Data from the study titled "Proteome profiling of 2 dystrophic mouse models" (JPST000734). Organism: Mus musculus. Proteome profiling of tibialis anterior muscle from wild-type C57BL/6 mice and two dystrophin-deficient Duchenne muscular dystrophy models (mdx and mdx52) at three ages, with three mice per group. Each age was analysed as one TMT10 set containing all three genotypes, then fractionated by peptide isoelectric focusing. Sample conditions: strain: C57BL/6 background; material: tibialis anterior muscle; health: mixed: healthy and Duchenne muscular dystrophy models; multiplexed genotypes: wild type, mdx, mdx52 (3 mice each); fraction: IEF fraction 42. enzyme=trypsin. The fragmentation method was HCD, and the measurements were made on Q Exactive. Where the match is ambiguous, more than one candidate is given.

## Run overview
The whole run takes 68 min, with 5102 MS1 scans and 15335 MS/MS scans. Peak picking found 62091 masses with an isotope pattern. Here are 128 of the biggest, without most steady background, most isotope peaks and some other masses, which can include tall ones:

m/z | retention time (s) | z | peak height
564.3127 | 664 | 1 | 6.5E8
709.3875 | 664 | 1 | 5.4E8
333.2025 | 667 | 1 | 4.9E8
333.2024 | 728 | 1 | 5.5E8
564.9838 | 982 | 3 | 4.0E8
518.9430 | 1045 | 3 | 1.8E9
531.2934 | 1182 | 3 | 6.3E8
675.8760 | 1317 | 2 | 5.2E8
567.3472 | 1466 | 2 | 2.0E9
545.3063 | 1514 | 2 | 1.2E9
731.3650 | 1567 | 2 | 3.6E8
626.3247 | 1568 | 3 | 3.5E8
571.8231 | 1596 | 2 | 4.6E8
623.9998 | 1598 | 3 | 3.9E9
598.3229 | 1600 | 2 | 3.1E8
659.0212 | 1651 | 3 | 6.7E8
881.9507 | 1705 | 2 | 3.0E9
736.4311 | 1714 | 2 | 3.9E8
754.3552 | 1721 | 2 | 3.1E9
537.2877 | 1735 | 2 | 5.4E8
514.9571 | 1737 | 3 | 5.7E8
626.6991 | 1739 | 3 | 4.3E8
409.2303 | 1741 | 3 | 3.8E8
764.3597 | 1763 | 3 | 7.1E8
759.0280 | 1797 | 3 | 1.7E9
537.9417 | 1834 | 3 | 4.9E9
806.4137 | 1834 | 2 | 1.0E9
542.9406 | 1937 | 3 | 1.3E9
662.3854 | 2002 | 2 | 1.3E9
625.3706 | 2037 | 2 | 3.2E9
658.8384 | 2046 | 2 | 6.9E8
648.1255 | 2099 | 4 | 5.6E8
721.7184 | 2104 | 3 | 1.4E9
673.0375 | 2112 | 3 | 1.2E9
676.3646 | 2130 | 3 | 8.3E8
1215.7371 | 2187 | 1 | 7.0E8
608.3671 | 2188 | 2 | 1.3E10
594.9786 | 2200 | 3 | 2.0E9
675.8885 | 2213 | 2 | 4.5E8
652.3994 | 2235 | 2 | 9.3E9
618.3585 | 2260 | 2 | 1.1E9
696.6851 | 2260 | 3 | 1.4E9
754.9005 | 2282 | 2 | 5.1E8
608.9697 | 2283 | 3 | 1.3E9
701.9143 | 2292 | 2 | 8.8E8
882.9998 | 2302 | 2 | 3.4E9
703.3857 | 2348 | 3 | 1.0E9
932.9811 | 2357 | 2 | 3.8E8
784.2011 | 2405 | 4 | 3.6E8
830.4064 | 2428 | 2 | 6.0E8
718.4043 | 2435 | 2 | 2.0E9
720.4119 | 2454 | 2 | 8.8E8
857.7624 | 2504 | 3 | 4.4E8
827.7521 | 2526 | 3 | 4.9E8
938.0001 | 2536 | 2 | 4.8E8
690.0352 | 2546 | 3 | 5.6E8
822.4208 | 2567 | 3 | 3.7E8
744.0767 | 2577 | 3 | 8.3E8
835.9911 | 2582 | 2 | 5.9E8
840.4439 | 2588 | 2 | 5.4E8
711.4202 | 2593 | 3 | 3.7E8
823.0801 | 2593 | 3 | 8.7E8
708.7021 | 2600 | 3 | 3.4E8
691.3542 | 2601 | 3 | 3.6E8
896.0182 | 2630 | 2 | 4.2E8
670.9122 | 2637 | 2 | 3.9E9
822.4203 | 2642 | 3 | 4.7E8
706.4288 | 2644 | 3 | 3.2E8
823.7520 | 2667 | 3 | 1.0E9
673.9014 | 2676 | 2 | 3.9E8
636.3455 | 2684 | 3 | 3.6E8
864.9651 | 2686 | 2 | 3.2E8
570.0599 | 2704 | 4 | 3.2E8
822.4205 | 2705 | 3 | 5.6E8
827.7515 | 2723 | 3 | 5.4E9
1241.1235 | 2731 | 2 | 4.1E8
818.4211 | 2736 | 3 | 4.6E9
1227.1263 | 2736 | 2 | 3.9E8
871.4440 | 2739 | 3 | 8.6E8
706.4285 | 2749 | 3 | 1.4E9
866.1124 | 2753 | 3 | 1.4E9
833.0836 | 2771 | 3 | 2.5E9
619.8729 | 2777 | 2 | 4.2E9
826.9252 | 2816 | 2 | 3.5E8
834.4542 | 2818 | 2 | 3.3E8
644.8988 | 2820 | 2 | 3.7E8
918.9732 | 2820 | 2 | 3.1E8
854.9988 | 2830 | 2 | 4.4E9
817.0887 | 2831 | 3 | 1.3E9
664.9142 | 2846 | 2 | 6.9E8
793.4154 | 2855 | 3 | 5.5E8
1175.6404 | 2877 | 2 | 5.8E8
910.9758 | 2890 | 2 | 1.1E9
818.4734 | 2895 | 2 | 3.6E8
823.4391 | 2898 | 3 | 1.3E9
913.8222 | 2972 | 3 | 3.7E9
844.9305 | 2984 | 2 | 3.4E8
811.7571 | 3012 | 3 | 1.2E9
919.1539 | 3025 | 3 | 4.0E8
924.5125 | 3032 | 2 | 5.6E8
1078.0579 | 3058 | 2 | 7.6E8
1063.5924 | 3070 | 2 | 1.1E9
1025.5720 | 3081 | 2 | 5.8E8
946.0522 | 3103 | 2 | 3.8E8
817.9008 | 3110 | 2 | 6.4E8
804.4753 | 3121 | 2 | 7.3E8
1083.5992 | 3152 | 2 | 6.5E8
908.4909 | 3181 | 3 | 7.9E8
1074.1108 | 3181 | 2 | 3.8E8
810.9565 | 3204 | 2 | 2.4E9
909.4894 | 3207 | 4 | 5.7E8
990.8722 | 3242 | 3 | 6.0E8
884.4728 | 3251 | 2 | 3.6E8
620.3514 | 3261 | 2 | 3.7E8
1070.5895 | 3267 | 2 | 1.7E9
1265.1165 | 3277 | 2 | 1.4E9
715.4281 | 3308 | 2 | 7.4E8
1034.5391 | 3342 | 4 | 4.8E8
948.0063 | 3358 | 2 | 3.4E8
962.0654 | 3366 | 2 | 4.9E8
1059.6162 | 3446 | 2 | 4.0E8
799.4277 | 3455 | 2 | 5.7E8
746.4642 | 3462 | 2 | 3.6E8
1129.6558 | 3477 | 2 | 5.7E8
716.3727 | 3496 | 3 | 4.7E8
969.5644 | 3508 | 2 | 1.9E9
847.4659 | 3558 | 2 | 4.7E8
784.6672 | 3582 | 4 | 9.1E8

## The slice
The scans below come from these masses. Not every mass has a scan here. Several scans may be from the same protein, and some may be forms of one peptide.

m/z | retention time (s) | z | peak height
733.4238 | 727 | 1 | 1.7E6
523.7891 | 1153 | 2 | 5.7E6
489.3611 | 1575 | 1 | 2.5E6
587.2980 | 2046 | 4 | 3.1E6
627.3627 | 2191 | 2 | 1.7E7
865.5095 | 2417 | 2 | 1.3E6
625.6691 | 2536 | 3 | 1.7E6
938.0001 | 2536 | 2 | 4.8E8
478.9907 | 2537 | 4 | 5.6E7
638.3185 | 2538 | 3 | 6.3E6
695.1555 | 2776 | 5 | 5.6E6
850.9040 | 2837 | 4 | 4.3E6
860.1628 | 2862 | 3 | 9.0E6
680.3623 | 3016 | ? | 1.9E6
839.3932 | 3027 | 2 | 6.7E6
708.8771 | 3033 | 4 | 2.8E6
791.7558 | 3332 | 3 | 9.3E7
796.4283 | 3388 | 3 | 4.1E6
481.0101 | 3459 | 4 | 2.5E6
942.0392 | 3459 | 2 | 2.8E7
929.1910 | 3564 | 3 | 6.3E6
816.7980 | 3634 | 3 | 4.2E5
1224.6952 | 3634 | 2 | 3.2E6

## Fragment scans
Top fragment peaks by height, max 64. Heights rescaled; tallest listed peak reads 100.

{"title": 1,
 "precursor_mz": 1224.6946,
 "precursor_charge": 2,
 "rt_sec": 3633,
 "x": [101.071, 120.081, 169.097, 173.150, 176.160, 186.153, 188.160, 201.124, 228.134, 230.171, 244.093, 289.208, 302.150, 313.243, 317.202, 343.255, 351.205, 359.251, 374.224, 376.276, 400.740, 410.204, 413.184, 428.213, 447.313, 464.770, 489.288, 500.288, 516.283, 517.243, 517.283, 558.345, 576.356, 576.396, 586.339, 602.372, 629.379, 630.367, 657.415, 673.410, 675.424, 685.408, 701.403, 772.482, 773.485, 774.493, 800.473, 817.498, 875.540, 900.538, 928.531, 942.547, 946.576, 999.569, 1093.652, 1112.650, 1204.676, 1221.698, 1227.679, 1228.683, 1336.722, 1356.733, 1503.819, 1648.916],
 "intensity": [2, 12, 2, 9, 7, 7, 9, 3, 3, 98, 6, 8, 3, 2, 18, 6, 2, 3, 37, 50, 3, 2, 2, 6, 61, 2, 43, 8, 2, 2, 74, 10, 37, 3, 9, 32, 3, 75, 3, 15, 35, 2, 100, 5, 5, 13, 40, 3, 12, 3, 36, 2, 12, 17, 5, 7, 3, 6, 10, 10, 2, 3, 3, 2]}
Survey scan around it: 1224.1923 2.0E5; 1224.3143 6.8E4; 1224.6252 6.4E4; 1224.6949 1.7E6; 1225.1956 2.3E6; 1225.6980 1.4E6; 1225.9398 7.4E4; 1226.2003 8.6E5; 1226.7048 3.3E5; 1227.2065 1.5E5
Peaks accounted for: 701.403: b5, 230.171: intact tag, 630.367: b4, 517.283: b3, 447.313: y2, 376.276: y1, 489.288: a3, 800.473: b6, 374.224: b2, 576.356: y3, 928.531: b7, 675.424: y4, 602.372: a4, 317.202: b1, 999.569: b8, 673.410: a5, 774.493: y5, 875.540: y6, 946.576: y7, 120.081: Imm-F, 1228.683: b10 isotope, 1227.679: b10, 558.345: y3-18, 289.208: a1, 1112.650: b9, 244.093: DQ internal, 428.213: QALD internal, 1221.698: y9, 1093.652: y8, 772.482: a6, 1204.676: y9-17, 900.538: a7, 201.124: TV internal, 1503.819: y12-17, 359.251: y1-17, 228.134: VQ internal, 657.415: y4-18, 1336.722: y10, 101.071: Imm-Q, 1648.916: y13
Possible peptides:
* [TMT6plex]-SGE[Methyl]LAVQALDQFATVVEAK[TMT6plex] (90%)

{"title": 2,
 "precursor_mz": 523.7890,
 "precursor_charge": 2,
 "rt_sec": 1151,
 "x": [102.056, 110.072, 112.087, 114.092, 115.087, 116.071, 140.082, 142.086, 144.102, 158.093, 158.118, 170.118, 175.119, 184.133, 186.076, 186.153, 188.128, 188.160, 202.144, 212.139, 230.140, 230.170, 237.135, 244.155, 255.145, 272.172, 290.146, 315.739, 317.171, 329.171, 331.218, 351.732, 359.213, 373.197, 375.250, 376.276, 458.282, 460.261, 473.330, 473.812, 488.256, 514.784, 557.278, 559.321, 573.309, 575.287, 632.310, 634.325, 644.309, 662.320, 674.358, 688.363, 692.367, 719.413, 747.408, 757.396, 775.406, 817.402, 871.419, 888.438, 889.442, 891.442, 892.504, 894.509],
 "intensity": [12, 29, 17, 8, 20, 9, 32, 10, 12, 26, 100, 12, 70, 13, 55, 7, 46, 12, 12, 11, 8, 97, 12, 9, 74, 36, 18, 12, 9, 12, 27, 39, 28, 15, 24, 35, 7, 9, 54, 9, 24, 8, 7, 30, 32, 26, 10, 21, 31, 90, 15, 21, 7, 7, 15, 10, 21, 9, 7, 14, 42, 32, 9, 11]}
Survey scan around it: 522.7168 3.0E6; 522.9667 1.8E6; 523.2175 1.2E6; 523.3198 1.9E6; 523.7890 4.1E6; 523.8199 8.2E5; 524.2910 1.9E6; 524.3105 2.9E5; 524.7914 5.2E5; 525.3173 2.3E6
Peaks accounted for: 230.170: intact tag, 662.320: b4, 255.145: y2-17, 175.119: y1, 272.172: y2, 644.309: b4-18, 559.321: y5, 359.213: b1, 331.218: a1, 158.093: y1-17, 575.287: b3, 488.256: b2, 634.325: a4, 775.406: b5, 688.363: y6, 112.087: Imm-R-17, 747.408: a5, 102.056: Imm-E, 757.396: b5-18, 460.261: a2, 514.784: prec-18^2, 557.278: b3-18
Possible peptides:
* [TMT6plex]-EESSIPR (99%)

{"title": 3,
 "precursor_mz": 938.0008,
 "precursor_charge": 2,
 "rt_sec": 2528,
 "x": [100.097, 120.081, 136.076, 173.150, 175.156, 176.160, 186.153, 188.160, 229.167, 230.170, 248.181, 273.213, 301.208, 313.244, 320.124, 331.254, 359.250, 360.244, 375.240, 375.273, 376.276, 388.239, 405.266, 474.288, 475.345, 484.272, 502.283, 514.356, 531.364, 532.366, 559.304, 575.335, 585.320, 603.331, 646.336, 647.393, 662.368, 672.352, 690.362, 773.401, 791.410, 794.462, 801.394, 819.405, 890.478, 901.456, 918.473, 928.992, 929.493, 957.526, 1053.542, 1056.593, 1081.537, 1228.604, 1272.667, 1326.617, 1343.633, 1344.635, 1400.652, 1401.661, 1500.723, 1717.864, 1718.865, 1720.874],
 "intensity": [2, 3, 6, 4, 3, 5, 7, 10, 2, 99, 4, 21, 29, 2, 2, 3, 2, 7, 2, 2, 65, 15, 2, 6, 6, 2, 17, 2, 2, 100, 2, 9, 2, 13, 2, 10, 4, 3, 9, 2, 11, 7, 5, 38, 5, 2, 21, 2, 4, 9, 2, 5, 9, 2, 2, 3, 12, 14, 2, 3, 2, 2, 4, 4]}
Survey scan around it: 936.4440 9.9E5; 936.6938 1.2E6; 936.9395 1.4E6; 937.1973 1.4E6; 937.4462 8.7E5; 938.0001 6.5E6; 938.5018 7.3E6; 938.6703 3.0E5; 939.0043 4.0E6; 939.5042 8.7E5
Peaks accounted for: 532.366: y3, 230.170: intact tag, 376.276: y1, 819.405: b6, 301.208: b1, 918.473: b7, 273.213: a1, 502.283: b3, 388.239: b2, 1344.635: b10 isotope, 603.331: b4, 1343.633: b10, 791.410: a6, 647.393: y4, 575.335: a4, 690.362: b5, 957.526: y6, 1081.537: b8, 794.462: y5, 360.244: a2, 136.076: Imm-Y, 474.288: a3, 475.345: y2, 1056.593: y7, 801.394: b6-18, 890.478: a7, 662.368: a5, 929.493: prec-17^2, 672.352: b5-18, 120.081: Imm-F, 1326.617: b10-17, 1401.661: b11 isotope, 1400.652: b11, 1053.542: a8, 359.250: y1-17, 484.272: b3-18, 514.356: y3-18, 928.992: prec-18^2, 1272.667: y9, 585.320: b4-18, 1228.604: b9, 320.124: FDG internal
Possible peptides:
* [TMT6plex]-ASNTSEVYFDGVK[TMT6plex] (99%)

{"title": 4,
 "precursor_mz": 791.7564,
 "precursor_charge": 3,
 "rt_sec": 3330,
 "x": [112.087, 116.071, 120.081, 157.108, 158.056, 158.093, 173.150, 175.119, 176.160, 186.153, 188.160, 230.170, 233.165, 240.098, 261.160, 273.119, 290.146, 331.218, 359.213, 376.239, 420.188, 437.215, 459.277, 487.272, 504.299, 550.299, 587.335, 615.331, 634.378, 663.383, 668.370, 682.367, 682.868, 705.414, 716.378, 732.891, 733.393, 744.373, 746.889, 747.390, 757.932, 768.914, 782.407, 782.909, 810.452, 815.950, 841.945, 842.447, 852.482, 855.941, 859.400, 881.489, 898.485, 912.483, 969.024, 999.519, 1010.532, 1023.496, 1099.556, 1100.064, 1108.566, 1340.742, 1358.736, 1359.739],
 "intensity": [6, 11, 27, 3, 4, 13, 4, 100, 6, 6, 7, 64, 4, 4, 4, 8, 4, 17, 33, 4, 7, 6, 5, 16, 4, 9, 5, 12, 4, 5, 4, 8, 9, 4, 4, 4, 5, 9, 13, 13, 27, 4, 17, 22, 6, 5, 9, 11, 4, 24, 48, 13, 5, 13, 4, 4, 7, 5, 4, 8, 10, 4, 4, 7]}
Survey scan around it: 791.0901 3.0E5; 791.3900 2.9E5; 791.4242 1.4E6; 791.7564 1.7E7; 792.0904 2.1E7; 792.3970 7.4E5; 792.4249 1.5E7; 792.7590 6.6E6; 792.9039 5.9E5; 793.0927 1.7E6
Peaks accounted for: 175.119: y1, 230.170: intact tag, 859.400: b5, 359.213: b1, 757.932: y10^2, 120.081: Imm-F, 855.941: b10^2, 782.909: b9^2 isotope, 331.218: a1, 782.407: b9^2, 487.272: b2, 747.390: b8^2 isotope, 912.483: b11^2, 158.093: y1-17, 881.489: y7, 746.889: b8^2, 615.331: b3, 744.373: b4, 550.299: y4, 682.868: b7^2 isotope, 1100.064: b14^2, 682.367: b7^2, 273.119: y2-17, 420.188: y3-17, 1010.532: y8, 112.087: Imm-R-17, 437.215: y3, 810.452: y6, 663.383: y5, 459.277: a2, 587.335: a3, 261.160: FL internal, 999.519: y14-17^2, 290.146: y2, 716.378: a4, 969.024: b12^2, 705.414: FK[TMT6plex]EA internal, 634.378: FK[TMT6plex]E internal, 233.165: FL-28 internal, 157.108: y1-18
Possible peptides:
* [TMT6plex]-EQQEDFK[TMT6plex]EAFLLFDR (99%)

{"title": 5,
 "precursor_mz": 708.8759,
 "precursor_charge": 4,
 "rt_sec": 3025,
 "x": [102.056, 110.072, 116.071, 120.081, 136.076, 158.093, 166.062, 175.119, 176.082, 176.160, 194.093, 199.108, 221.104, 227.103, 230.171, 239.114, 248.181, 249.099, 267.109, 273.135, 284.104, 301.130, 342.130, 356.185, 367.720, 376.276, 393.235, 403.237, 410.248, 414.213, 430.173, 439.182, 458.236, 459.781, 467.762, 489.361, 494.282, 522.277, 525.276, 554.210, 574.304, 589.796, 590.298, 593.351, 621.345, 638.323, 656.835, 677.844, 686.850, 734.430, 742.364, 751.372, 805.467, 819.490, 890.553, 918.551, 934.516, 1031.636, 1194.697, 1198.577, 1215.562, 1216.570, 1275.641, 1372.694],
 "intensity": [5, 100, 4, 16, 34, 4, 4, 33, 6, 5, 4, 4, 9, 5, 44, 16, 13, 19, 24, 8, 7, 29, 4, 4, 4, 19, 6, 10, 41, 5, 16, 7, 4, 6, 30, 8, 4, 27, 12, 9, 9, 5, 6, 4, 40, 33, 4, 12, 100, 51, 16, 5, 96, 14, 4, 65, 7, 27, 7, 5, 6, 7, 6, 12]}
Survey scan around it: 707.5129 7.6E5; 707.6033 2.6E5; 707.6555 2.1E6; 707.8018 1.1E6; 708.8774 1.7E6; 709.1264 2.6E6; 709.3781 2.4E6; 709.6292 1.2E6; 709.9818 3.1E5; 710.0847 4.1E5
Peaks accounted for: 686.850: y10^2, 110.072: Imm-H, 805.467: b5, 918.551: b6, 734.430: b4, 230.171: intact tag, 410.248: y5^2, 621.345: b3, 136.076: Imm-Y, 638.323: y9^2, 175.119: y1, 467.762: y6^2, 301.130: YH internal, 1031.636: b7, 522.277: b2, 267.109: HE internal, 249.099: HE-18 internal, 430.173: YHE internal, 239.114: HE-28 internal, 742.364: y11-18^2, 819.490: y5, 1372.694: y10, 525.276: y7^2, 677.844: y10-18^2, 554.210: PPEDD internal, 273.135: YH-28 internal, 1194.697: b8, 934.516: y6, 439.182: PPED internal, 1275.641: y9, 393.235: b1, 590.298: y8^2 isotope, 227.103: EP internal, 102.056: Imm-E, 589.796: y8^2, 414.213: LYH internal, 751.372: y11^2, 458.236: y10^3, 593.351: a3, 158.093: y1-17, 494.282: a2, 199.108: EP-28 internal, 342.130: PED internal, 890.553: a6
Possible peptides:
* [TMT6plex]-YEVLALLYHEPPEDDK[TMT6plex]ASQ[Deamidated]R (95%)

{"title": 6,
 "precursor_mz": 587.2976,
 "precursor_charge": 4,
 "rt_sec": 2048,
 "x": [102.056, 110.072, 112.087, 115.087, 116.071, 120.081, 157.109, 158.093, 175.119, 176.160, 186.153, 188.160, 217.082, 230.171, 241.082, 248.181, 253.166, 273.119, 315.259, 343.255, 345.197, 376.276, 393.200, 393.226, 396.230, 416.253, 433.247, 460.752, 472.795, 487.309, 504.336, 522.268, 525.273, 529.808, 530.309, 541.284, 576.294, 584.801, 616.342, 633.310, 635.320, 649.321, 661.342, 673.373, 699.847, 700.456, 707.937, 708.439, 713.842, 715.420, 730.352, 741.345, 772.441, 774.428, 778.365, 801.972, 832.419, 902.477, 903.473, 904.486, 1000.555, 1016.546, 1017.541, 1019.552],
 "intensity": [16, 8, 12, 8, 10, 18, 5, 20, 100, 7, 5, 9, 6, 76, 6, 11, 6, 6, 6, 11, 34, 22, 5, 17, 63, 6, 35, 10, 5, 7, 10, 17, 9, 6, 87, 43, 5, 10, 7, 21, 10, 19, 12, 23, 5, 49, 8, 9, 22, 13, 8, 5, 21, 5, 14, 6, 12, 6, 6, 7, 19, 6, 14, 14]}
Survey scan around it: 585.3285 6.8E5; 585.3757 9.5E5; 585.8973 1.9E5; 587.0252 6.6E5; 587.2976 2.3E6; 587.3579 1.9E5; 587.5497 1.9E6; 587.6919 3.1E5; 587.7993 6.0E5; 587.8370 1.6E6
Peaks accounted for: 175.119: y1, 230.171: intact tag, 396.230: y6^2, 541.284: b5^2, 433.247: b3^2, 713.842: b8^2, 633.310: y10^2, 158.093: y1-17, 649.321: b7^2, 120.081: Imm-F, 393.226: y3, 522.268: y4, 102.056: Imm-E, 778.365: b9^2, 661.342: y5-17, 112.087: Imm-R-17, 460.752: y7^2, 584.801: b6^2, 525.273: y8^2, 903.473: y7-17, 217.082: DT internal, 902.477: y7-18, 157.109: y1-18, 393.200: b1, 741.345: y12^2, 774.428: y6-17
Possible peptides:
* [TMT6plex]-M[Dioxidation]K[TMT6plex]DTDSEEEIREAFR (90%)

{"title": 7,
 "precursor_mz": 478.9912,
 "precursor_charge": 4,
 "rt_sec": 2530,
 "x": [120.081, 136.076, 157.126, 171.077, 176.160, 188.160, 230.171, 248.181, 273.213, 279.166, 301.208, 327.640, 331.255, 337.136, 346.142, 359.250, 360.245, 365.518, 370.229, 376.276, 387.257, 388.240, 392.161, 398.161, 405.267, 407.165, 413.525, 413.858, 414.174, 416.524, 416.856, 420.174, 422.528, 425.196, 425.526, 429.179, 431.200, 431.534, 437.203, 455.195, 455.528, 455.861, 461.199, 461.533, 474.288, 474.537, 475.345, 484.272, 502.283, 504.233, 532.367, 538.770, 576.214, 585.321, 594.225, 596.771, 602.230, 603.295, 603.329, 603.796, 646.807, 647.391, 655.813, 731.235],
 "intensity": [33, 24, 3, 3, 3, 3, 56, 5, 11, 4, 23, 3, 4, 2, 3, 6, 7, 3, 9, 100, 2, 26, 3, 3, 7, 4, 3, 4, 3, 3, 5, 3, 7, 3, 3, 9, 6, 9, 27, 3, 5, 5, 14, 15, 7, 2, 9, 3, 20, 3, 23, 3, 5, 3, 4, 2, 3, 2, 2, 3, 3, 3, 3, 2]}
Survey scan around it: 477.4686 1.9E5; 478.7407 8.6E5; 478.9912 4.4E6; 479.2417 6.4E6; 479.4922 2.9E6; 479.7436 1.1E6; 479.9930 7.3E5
Compared with scan 3, this peptide measures about 37.95 Da heavier. Recurring here: that scan's b1, b2, b3, b4, y1, y2 and y3.
Peaks accounted for: 376.276: y1, 230.171: intact tag, 120.081: Imm-F, 388.240: b2, 136.076: Imm-Y, 532.367: y3, 301.208: b1, 502.283: b3, 273.213: a1, 475.345: y2, 370.229: b2-18, 474.288: a3, 360.245: a2, 359.250: y1-17, 585.321: b4-18, 484.272: b3-18, 646.807: y9-18^2, 538.770: y7-18^2, 603.796: y8-18^2 isotope, 655.813: y9^2, 603.329: b4, 603.295: y8-18^2
Possible peptides:
* [TMT6plex]-ASNTSEVYFDGVK[TMT6plex] + a calcium ion in place of two protons (+37.947 Da) (site open) (90%)

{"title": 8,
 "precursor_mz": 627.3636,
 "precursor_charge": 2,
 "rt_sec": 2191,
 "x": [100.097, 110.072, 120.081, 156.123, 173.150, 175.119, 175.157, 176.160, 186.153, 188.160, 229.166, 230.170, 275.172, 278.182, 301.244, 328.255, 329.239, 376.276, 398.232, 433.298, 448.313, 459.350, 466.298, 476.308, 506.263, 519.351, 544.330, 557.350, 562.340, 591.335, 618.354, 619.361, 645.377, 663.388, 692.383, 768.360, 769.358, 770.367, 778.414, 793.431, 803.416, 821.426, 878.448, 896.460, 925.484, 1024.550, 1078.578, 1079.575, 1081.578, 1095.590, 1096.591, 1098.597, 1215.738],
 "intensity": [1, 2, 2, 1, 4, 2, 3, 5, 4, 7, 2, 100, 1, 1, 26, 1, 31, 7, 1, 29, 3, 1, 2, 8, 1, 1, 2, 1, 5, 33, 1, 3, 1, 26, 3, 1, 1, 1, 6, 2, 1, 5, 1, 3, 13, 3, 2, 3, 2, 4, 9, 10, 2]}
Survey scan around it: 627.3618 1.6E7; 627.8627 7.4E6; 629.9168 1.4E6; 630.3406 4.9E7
Peaks accounted for: 230.170: intact tag, 591.335: b3, 329.239: b1, 433.298: y2, 301.244: a1, 663.388: y4, 925.484: y6, 476.308: b2, 376.276: y1, 778.414: y5, 821.426: b5, 562.340: y3, 692.383: b4, 448.313: a2, 793.431: a5, 120.081: Imm-F, 544.330: y3-18, 878.448: b6, 645.377: y4-18, 618.354: prec-18^2, 803.416: b5-18
Possible peptides:
* [TMT6plex]-VFDTEGK[TMT6plex] (99%)

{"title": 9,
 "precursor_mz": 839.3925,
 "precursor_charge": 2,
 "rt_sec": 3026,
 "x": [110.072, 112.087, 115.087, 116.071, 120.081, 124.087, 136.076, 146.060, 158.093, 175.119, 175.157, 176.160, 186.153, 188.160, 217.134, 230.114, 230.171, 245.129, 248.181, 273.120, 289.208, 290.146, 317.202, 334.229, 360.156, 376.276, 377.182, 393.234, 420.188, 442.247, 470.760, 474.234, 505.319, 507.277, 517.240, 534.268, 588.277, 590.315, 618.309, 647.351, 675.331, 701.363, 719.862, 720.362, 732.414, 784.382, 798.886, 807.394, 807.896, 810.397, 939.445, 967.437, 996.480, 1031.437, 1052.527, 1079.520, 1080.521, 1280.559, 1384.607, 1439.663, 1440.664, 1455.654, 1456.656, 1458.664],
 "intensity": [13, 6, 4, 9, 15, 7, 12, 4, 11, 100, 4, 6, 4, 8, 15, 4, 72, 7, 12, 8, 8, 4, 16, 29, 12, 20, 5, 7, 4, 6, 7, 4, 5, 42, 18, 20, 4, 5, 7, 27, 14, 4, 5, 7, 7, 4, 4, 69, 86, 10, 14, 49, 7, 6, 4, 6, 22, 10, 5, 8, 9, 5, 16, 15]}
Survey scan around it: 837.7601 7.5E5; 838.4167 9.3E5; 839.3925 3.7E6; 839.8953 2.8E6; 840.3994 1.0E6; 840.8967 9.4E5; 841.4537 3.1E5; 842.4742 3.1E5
Peaks accounted for: 175.119: y1, 807.896: prec-64^2 isotope, 230.171: intact tag, 807.394: prec-64^2, 967.437: b6-64, 507.277: a2, 647.351: y5, 1080.521: b7-64, 534.268: y4, 517.240: y4-17, 317.202: b1, 120.081: Imm-F, 675.331: b4-64, 136.076: Imm-Y, 360.156: PFD internal, 158.093: y1-17, 1440.664: b10-64 isotope, 289.208: a1, 1439.663: b10-64, 273.120: y2-17, 996.480: y8, 618.309: b3-64, 112.087: Imm-R-17, 1031.437: b6, 1079.520: y9-64, 290.146: y2, 420.188: y3-17
Possible peptides:
* [TMT6plex]-SW[Dioxidation]M[Oxidation]GYELPFDR (90%)

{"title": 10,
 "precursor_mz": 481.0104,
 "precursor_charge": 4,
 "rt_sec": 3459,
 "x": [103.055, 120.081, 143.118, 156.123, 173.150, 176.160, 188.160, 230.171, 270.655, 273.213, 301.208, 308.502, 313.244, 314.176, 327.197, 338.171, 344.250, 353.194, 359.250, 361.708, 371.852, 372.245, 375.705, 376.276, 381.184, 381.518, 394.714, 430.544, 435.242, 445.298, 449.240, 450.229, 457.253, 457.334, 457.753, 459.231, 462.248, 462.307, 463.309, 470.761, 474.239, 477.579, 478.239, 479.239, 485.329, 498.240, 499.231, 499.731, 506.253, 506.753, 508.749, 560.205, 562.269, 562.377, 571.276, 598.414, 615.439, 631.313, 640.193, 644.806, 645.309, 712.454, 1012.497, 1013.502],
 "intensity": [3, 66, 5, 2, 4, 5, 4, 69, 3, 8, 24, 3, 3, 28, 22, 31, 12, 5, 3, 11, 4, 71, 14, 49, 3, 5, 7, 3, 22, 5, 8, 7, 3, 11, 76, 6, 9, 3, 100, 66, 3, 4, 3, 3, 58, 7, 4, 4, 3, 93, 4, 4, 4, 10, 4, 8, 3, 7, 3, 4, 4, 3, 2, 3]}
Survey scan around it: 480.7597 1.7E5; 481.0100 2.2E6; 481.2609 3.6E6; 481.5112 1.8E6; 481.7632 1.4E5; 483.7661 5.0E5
Peaks accounted for: 463.309: y2, 372.245: b2, 230.171: intact tag, 120.081: Imm-F, 485.329: b3, 376.276: y1, 301.208: b1, 344.250: a2, 457.334: a3, 562.377: y3, 273.213: a1, 598.414: b4, 445.298: y2-18, 1013.502: b7 isotope, 359.250: y1-17, 712.454: b5, 1012.497: b7
Possible peptides:
* [TMT6plex]-AALLNFDEFAVSK[TMT6plex] plus a calcium ion in place of two protons (+37.947 Da), site not determined (90%)

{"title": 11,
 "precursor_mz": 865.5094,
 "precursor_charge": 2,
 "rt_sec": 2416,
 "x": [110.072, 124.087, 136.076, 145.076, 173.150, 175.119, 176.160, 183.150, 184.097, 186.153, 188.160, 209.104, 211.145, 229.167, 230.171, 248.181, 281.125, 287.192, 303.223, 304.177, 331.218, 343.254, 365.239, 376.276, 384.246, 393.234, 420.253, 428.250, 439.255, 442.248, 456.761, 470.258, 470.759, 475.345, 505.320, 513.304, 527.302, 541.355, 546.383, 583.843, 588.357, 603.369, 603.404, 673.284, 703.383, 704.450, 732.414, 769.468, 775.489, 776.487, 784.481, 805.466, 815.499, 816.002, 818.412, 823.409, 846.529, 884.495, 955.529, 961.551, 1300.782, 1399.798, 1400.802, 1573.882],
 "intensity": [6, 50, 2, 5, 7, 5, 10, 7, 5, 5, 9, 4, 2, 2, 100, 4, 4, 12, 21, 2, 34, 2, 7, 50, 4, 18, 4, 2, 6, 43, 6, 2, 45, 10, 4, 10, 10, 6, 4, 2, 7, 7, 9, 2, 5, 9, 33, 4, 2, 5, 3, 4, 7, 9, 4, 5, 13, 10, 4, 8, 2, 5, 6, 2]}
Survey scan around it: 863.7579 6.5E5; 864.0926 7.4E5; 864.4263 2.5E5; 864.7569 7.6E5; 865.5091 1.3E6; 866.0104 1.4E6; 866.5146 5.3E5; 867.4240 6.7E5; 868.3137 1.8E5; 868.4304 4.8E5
Peaks accounted for: 230.171: intact tag, 376.276: y1, 331.218: b1, 303.223: a1, 846.529: y7, 884.495: b5, 475.345: y2, 603.404: y4, 704.450: y5, 961.551: y8, 541.355: b3, 439.255: PIK[Succinyl] internal, 1400.802: y11 isotope, 1399.798: y11, 769.468: b4, 955.529: b6, 546.383: y3, 775.489: y6
Possible peptides:
* [TMT6plex]-TPIK[Succinyl]DAATGAVK[TMT6plex] (90%)

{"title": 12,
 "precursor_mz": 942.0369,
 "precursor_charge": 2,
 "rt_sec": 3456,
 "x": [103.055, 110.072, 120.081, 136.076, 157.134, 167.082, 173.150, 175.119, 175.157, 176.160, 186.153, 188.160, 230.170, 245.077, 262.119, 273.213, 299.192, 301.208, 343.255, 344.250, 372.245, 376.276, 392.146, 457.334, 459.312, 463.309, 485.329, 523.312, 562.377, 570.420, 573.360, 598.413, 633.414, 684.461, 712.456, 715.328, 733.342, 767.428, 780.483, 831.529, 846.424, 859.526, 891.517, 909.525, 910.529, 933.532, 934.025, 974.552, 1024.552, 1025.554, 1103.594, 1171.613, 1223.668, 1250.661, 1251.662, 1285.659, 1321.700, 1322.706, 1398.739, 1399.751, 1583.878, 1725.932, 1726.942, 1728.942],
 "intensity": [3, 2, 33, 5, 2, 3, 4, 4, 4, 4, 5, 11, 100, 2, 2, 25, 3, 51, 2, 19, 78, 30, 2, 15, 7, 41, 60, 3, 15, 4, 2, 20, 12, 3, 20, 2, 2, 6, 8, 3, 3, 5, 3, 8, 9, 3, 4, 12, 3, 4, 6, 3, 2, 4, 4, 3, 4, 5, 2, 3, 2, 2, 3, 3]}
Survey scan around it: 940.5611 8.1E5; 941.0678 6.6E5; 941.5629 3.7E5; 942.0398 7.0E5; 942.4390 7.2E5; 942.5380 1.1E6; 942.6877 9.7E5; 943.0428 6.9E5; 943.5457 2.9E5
Compared with scan 10, this peptide measures about 37.95 Da lighter. The peaks in common include scan 10's b1, b2, b3, b4, b5, y1, y2 and y3. Moved by the same mass: scan 10's b7 to 974.552.
Peaks accounted for: 230.170: intact tag, 372.245: b2, 485.329: b3, 301.208: b1, 463.309: y2, 120.081: Imm-F, 376.276: y1, 273.213: a1, 598.413: b4, 712.456: b5, 344.250: a2, 457.334: a3, 562.377: y3, 974.552: b7, 633.414: y4, 910.529: y6 isotope, 780.483: y5, 909.525: y6, 1103.594: b8, 859.526: b6, 1322.706: b10 isotope, 570.420: a4, 1321.700: b10, 934.025: prec-17^2 isotope, 1251.662: b9 isotope, 1250.661: b9, 1025.554: y7 isotope, 1285.659: y9, 1024.552: y7, 891.517: y6-18, 1171.613: y8, 684.461: a5, 933.532: prec-17^2, 831.529: a6, 262.119: NF internal, 245.077: DE internal, 392.146: FDE internal, 1398.739: y10
Possible peptides:
* [TMT6plex]-AALLNFDEFAVSK[TMT6plex] (99%)

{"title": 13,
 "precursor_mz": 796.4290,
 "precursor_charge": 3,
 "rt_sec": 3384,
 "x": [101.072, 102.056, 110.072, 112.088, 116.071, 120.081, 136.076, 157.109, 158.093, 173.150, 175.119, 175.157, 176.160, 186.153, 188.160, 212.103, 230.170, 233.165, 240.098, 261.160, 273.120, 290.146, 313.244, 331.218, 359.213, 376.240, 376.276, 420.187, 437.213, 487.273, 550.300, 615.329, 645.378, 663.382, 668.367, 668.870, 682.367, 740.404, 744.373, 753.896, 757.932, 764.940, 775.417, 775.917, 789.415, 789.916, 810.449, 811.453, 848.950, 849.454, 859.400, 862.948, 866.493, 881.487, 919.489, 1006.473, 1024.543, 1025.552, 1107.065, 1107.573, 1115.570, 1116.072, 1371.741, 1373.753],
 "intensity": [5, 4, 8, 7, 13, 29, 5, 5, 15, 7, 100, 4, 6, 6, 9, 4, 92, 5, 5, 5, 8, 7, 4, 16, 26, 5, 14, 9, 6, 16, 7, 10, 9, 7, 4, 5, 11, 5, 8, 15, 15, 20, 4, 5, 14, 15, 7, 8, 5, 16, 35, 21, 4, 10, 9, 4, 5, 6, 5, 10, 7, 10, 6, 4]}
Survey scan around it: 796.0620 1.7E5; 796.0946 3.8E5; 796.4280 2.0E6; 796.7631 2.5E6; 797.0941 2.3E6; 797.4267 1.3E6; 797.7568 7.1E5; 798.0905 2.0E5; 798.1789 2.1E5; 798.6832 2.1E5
Relative to scan 4, this peptide measures about 14.02 Da heavier. Shared peaks include scan 4's b7^2, y1, y2, y3, y4, y5, y6 and y7. Shifted by that mass, divided by the ion's charge: scan 4's b8^2 to 753.896, b9^2 to 789.415, b10^2 to 862.948, b11^2 to 919.489, y8 to 1024.543.
Peaks accounted for: 175.119: y1, 230.170: intact tag, 859.400: b5, 120.081: Imm-F, 359.213: b1, 862.948: b10^2, 764.940: y10^2, 487.273: b2, 331.218: a1, 753.896: b8^2, 789.916: b9^2 isotope, 158.093: y1-17, 789.415: b9^2, 682.367: b7^2, 881.487: y7, 615.329: b3, 420.187: y3-17, 919.489: b11^2, 645.378: y5-18, 744.373: b4, 273.120: y2-17, 112.088: Imm-R-17, 550.300: y4, 663.382: y5, 810.449: y6, 290.146: y2, 1025.552: y8 isotope, 437.213: y3, 157.109: y1-18, 1024.543: y8, 101.072: Imm-Q, 233.165: FL-28 internal, 261.160: FL internal, 102.056: Imm-E, 1006.473: b6
Possible peptides:
* [TMT6plex]-EQQEDFK[TMT6plex]E[Methyl]AFLLFDR (90%)

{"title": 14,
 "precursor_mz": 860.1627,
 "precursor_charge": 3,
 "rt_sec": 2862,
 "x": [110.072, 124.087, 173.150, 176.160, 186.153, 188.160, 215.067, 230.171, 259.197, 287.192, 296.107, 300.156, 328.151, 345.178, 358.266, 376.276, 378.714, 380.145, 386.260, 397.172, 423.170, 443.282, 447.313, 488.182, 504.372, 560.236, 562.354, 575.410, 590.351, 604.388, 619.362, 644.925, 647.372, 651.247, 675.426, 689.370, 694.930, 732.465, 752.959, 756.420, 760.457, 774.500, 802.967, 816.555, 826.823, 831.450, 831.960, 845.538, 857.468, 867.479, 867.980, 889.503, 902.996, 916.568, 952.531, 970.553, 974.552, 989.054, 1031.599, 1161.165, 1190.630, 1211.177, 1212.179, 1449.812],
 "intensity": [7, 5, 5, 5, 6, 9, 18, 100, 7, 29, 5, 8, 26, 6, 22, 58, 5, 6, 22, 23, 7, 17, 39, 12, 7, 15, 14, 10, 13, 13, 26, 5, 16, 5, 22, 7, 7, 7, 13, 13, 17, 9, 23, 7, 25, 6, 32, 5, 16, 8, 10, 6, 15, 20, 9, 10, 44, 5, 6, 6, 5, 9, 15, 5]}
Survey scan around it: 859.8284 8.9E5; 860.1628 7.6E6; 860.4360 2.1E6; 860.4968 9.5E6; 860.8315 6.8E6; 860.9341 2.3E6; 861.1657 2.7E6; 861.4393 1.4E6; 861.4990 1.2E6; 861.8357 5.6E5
Peaks accounted for: 230.171: intact tag, 376.276: y1, 974.552: b8, 831.960: b12^2, 287.192: b1, 802.967: y10^2, 386.260: b2, 675.426: y3, 358.266: a2, 916.568: y6, 760.457: b6, 443.282: b3, 647.372: b5, 902.996: b14^2, 562.354: a4, 590.351: b4, 604.388: y2, 867.980: b13^2 isotope, 774.500: y4, 952.531: b15^2, 867.479: b13^2, 300.156: AK[Succinyl] internal, 259.197: a1, 689.370: DSEK[TMT6plex] internal, 694.930: y8^2, 732.465: a6, 1031.599: y7, 845.538: y5, 1190.630: b10
Possible peptides:
* [TMT6plex]-GVGFGLVDSEK[TMT6plex]DAAVAK[Succinyl]K[TMT6plex] (90%)

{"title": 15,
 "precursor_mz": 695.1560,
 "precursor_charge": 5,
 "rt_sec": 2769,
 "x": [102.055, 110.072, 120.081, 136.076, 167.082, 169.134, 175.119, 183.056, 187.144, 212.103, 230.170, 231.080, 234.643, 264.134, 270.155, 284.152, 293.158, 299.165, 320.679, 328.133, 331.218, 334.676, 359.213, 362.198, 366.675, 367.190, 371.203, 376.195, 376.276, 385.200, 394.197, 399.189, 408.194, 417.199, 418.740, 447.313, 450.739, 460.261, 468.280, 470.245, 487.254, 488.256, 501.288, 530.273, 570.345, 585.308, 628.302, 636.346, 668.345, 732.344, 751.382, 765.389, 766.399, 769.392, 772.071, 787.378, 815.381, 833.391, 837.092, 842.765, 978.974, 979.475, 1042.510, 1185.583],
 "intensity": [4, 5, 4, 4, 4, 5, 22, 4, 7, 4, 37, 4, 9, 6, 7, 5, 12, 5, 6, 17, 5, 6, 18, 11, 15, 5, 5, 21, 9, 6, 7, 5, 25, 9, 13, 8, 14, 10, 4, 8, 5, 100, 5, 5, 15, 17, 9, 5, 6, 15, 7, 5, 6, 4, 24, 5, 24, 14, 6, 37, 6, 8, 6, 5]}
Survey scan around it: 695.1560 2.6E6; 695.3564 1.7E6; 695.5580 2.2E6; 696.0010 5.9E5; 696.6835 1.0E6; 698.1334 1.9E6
Peaks accounted for: 488.256: b2, 842.765: y19^3, 230.170: intact tag, 815.381: b5-18, 772.071: y17^3, 175.119: y1, 359.213: b1, 585.308: b3, 732.344: b4, 570.345: PDK[TMT6plex] internal, 833.391: b5, 460.261: a2, 234.643: y3^2, 470.245: b2-18, 979.475: y16^2 isotope, 668.345: b4-64, 1042.510: y8-17, 978.974: y16^2, 331.218: y2, 636.346: y10^2, 530.273: y8^2, 299.165: y4^2, 765.389: y12^2, 110.072: Imm-H, 120.081: Imm-F, 212.103: PN internal, 468.280: y3, 769.392: b5-64, 102.055: Imm-E
Possible peptides:
* [TMT6plex]-EEPM[Oxidation]TIPDK[TMT6plex]PNSEEEIVSFVEEHRR (99%)

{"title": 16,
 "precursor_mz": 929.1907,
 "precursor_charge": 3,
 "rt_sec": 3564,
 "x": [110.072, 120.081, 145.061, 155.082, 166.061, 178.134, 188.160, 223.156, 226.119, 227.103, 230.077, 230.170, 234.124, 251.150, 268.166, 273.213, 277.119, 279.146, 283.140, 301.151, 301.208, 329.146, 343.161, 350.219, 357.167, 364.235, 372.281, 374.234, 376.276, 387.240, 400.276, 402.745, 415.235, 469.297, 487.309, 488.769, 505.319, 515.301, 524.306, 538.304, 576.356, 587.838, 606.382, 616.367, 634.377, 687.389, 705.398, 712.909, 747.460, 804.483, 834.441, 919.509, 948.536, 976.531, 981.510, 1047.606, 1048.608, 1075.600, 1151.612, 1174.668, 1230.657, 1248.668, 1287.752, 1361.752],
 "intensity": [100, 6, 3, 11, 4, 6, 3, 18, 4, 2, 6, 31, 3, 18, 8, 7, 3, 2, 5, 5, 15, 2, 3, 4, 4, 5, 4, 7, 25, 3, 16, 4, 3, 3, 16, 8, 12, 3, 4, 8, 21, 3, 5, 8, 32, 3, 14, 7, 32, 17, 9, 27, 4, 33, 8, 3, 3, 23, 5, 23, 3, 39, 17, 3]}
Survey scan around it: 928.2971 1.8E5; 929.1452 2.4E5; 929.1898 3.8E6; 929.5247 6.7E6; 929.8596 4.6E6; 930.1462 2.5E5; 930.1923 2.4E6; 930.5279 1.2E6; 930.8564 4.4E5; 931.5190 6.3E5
Peaks accounted for: 110.072: Imm-H, 1248.668: y9, 976.531: b8, 634.377: b4, 747.460: b5, 230.170: intact tag, 919.509: b7, 376.276: y1, 1075.600: b9, 1174.668: b10, 576.356: y3, 251.150: IH internal, 223.156: IH-28 internal, 1287.752: b11, 804.483: b6, 487.309: b3, 400.276: b2, 301.208: b1, 705.398: y4, 505.319: y2, 155.082: PG internal, 834.441: y5, 268.166: LPG internal, 616.367: b4-18, 981.510: y6, 712.909: b12^2, 273.213: a1, 120.081: Imm-F, 230.077: GN[Deamidated]G internal, 364.235: IHL internal, 606.382: a4, 1151.612: y8, 350.219: VIH internal, 372.281: a2, 948.536: a8, 1361.752: y10, 469.297: b3-18, 277.119: FE internal, 1048.608: a9 isotope, 1047.606: a9, 687.389: y4-18, 415.235: PGLF internal, 1230.657: y9-18, 343.161: IGN[Deamidated]G internal, 329.146: GN[Deamidated]GV internal
Possible peptides:
* [TMT6plex]-AVSFIGN[Deamidated]GVVIHLPGLFEEAEK[TMT6plex] (99%)

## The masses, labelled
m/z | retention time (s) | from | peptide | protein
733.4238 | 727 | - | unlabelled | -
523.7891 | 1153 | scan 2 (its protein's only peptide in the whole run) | [TMT6plex]-EESSIPR | Hccs (rests on one peptide)
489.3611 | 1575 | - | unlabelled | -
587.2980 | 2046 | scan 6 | [TMT6plex]-M[Dioxidation]K[TMT6plex]DTDSEEEIREAFR | Calm1 (or a close relative)
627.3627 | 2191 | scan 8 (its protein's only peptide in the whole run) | [TMT6plex]-VFDTEGK[TMT6plex] | Myl10 (rests on one peptide)
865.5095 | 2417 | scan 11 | [TMT6plex]-TPIK[Succinyl]DAATGAVK[TMT6plex] | Acadvl
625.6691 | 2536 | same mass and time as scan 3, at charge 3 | [TMT6plex]-ASNTSEVYFDGVK[TMT6plex] | Acadvl
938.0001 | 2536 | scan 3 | [TMT6plex]-ASNTSEVYFDGVK[TMT6plex] | Acadvl
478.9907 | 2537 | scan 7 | [TMT6plex]-ASNTSEVYFDGVK[TMT6plex] with a calcium ion in place of two protons (+37.947 Da); the site is not settled | Acadvl
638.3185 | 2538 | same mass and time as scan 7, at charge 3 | [TMT6plex]-ASNTSEVYFDGVK[TMT6plex] + a calcium ion in place of two protons (+37.947 Da) (site open) | Acadvl
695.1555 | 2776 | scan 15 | [TMT6plex]-EEPM[Oxidation]TIPDK[TMT6plex]PNSEEEIVSFVEEHRR | Casq1
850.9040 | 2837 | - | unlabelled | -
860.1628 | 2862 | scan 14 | [TMT6plex]-GVGFGLVDSEK[TMT6plex]DAAVAK[Succinyl]K[TMT6plex] | Casq1
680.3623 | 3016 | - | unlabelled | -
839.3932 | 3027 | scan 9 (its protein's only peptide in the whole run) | [TMT6plex]-SW[Dioxidation]M[Oxidation]GYELPFDR | Hccs (rests on one peptide)
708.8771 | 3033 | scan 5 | [TMT6plex]-YEVLALLYHEPPEDDK[TMT6plex]ASQ[Deamidated]R | Casq1
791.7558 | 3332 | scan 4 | [TMT6plex]-EQQEDFK[TMT6plex]EAFLLFDR | Myl1
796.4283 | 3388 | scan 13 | [TMT6plex]-EQQEDFK[TMT6plex]E[Methyl]AFLLFDR | Myl1
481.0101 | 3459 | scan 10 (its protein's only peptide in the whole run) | [TMT6plex]-AALLNFDEFAVSK[TMT6plex], carrying a calcium ion in place of two protons (+37.947 Da) at an undetermined site | Fhod1 (rests on one peptide)
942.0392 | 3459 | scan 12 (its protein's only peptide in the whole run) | [TMT6plex]-AALLNFDEFAVSK[TMT6plex] | Fhod1 (rests on one peptide)
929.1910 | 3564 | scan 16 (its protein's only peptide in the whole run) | [TMT6plex]-AVSFIGN[Deamidated]GVVIHLPGLFEEAEK[TMT6plex] | Adss1 (rests on one peptide)
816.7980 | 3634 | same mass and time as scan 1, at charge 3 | [TMT6plex]-SGE[Methyl]LAVQALDQFATVVEAK[TMT6plex] | Acadvl
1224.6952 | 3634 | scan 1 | [TMT6plex]-SGE[Methyl]LAVQALDQFATVVEAK[TMT6plex] | Acadvl

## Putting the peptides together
- Scans 1, 3, 7 and 11: 3 peptides of Very long-chain specific acyl-CoA dehydrogenase, mitochondrial (Acadvl, P50544). These scans cover residues 266-277, 305-317 and 533-551 of its 656 residues.
- Scans 2 and 9: 2 peptides of Holocytochrome c-type synthase (Hccs, P53702). These scans cover residues 109-115 and 204-214 of its 272 residues.
- Scans 5, 14 and 15: 3 peptides of Calsequestrin-1 (Casq1, O09165). These scans cover residues 64-83, 103-120 and 237-261 of its 405 residues.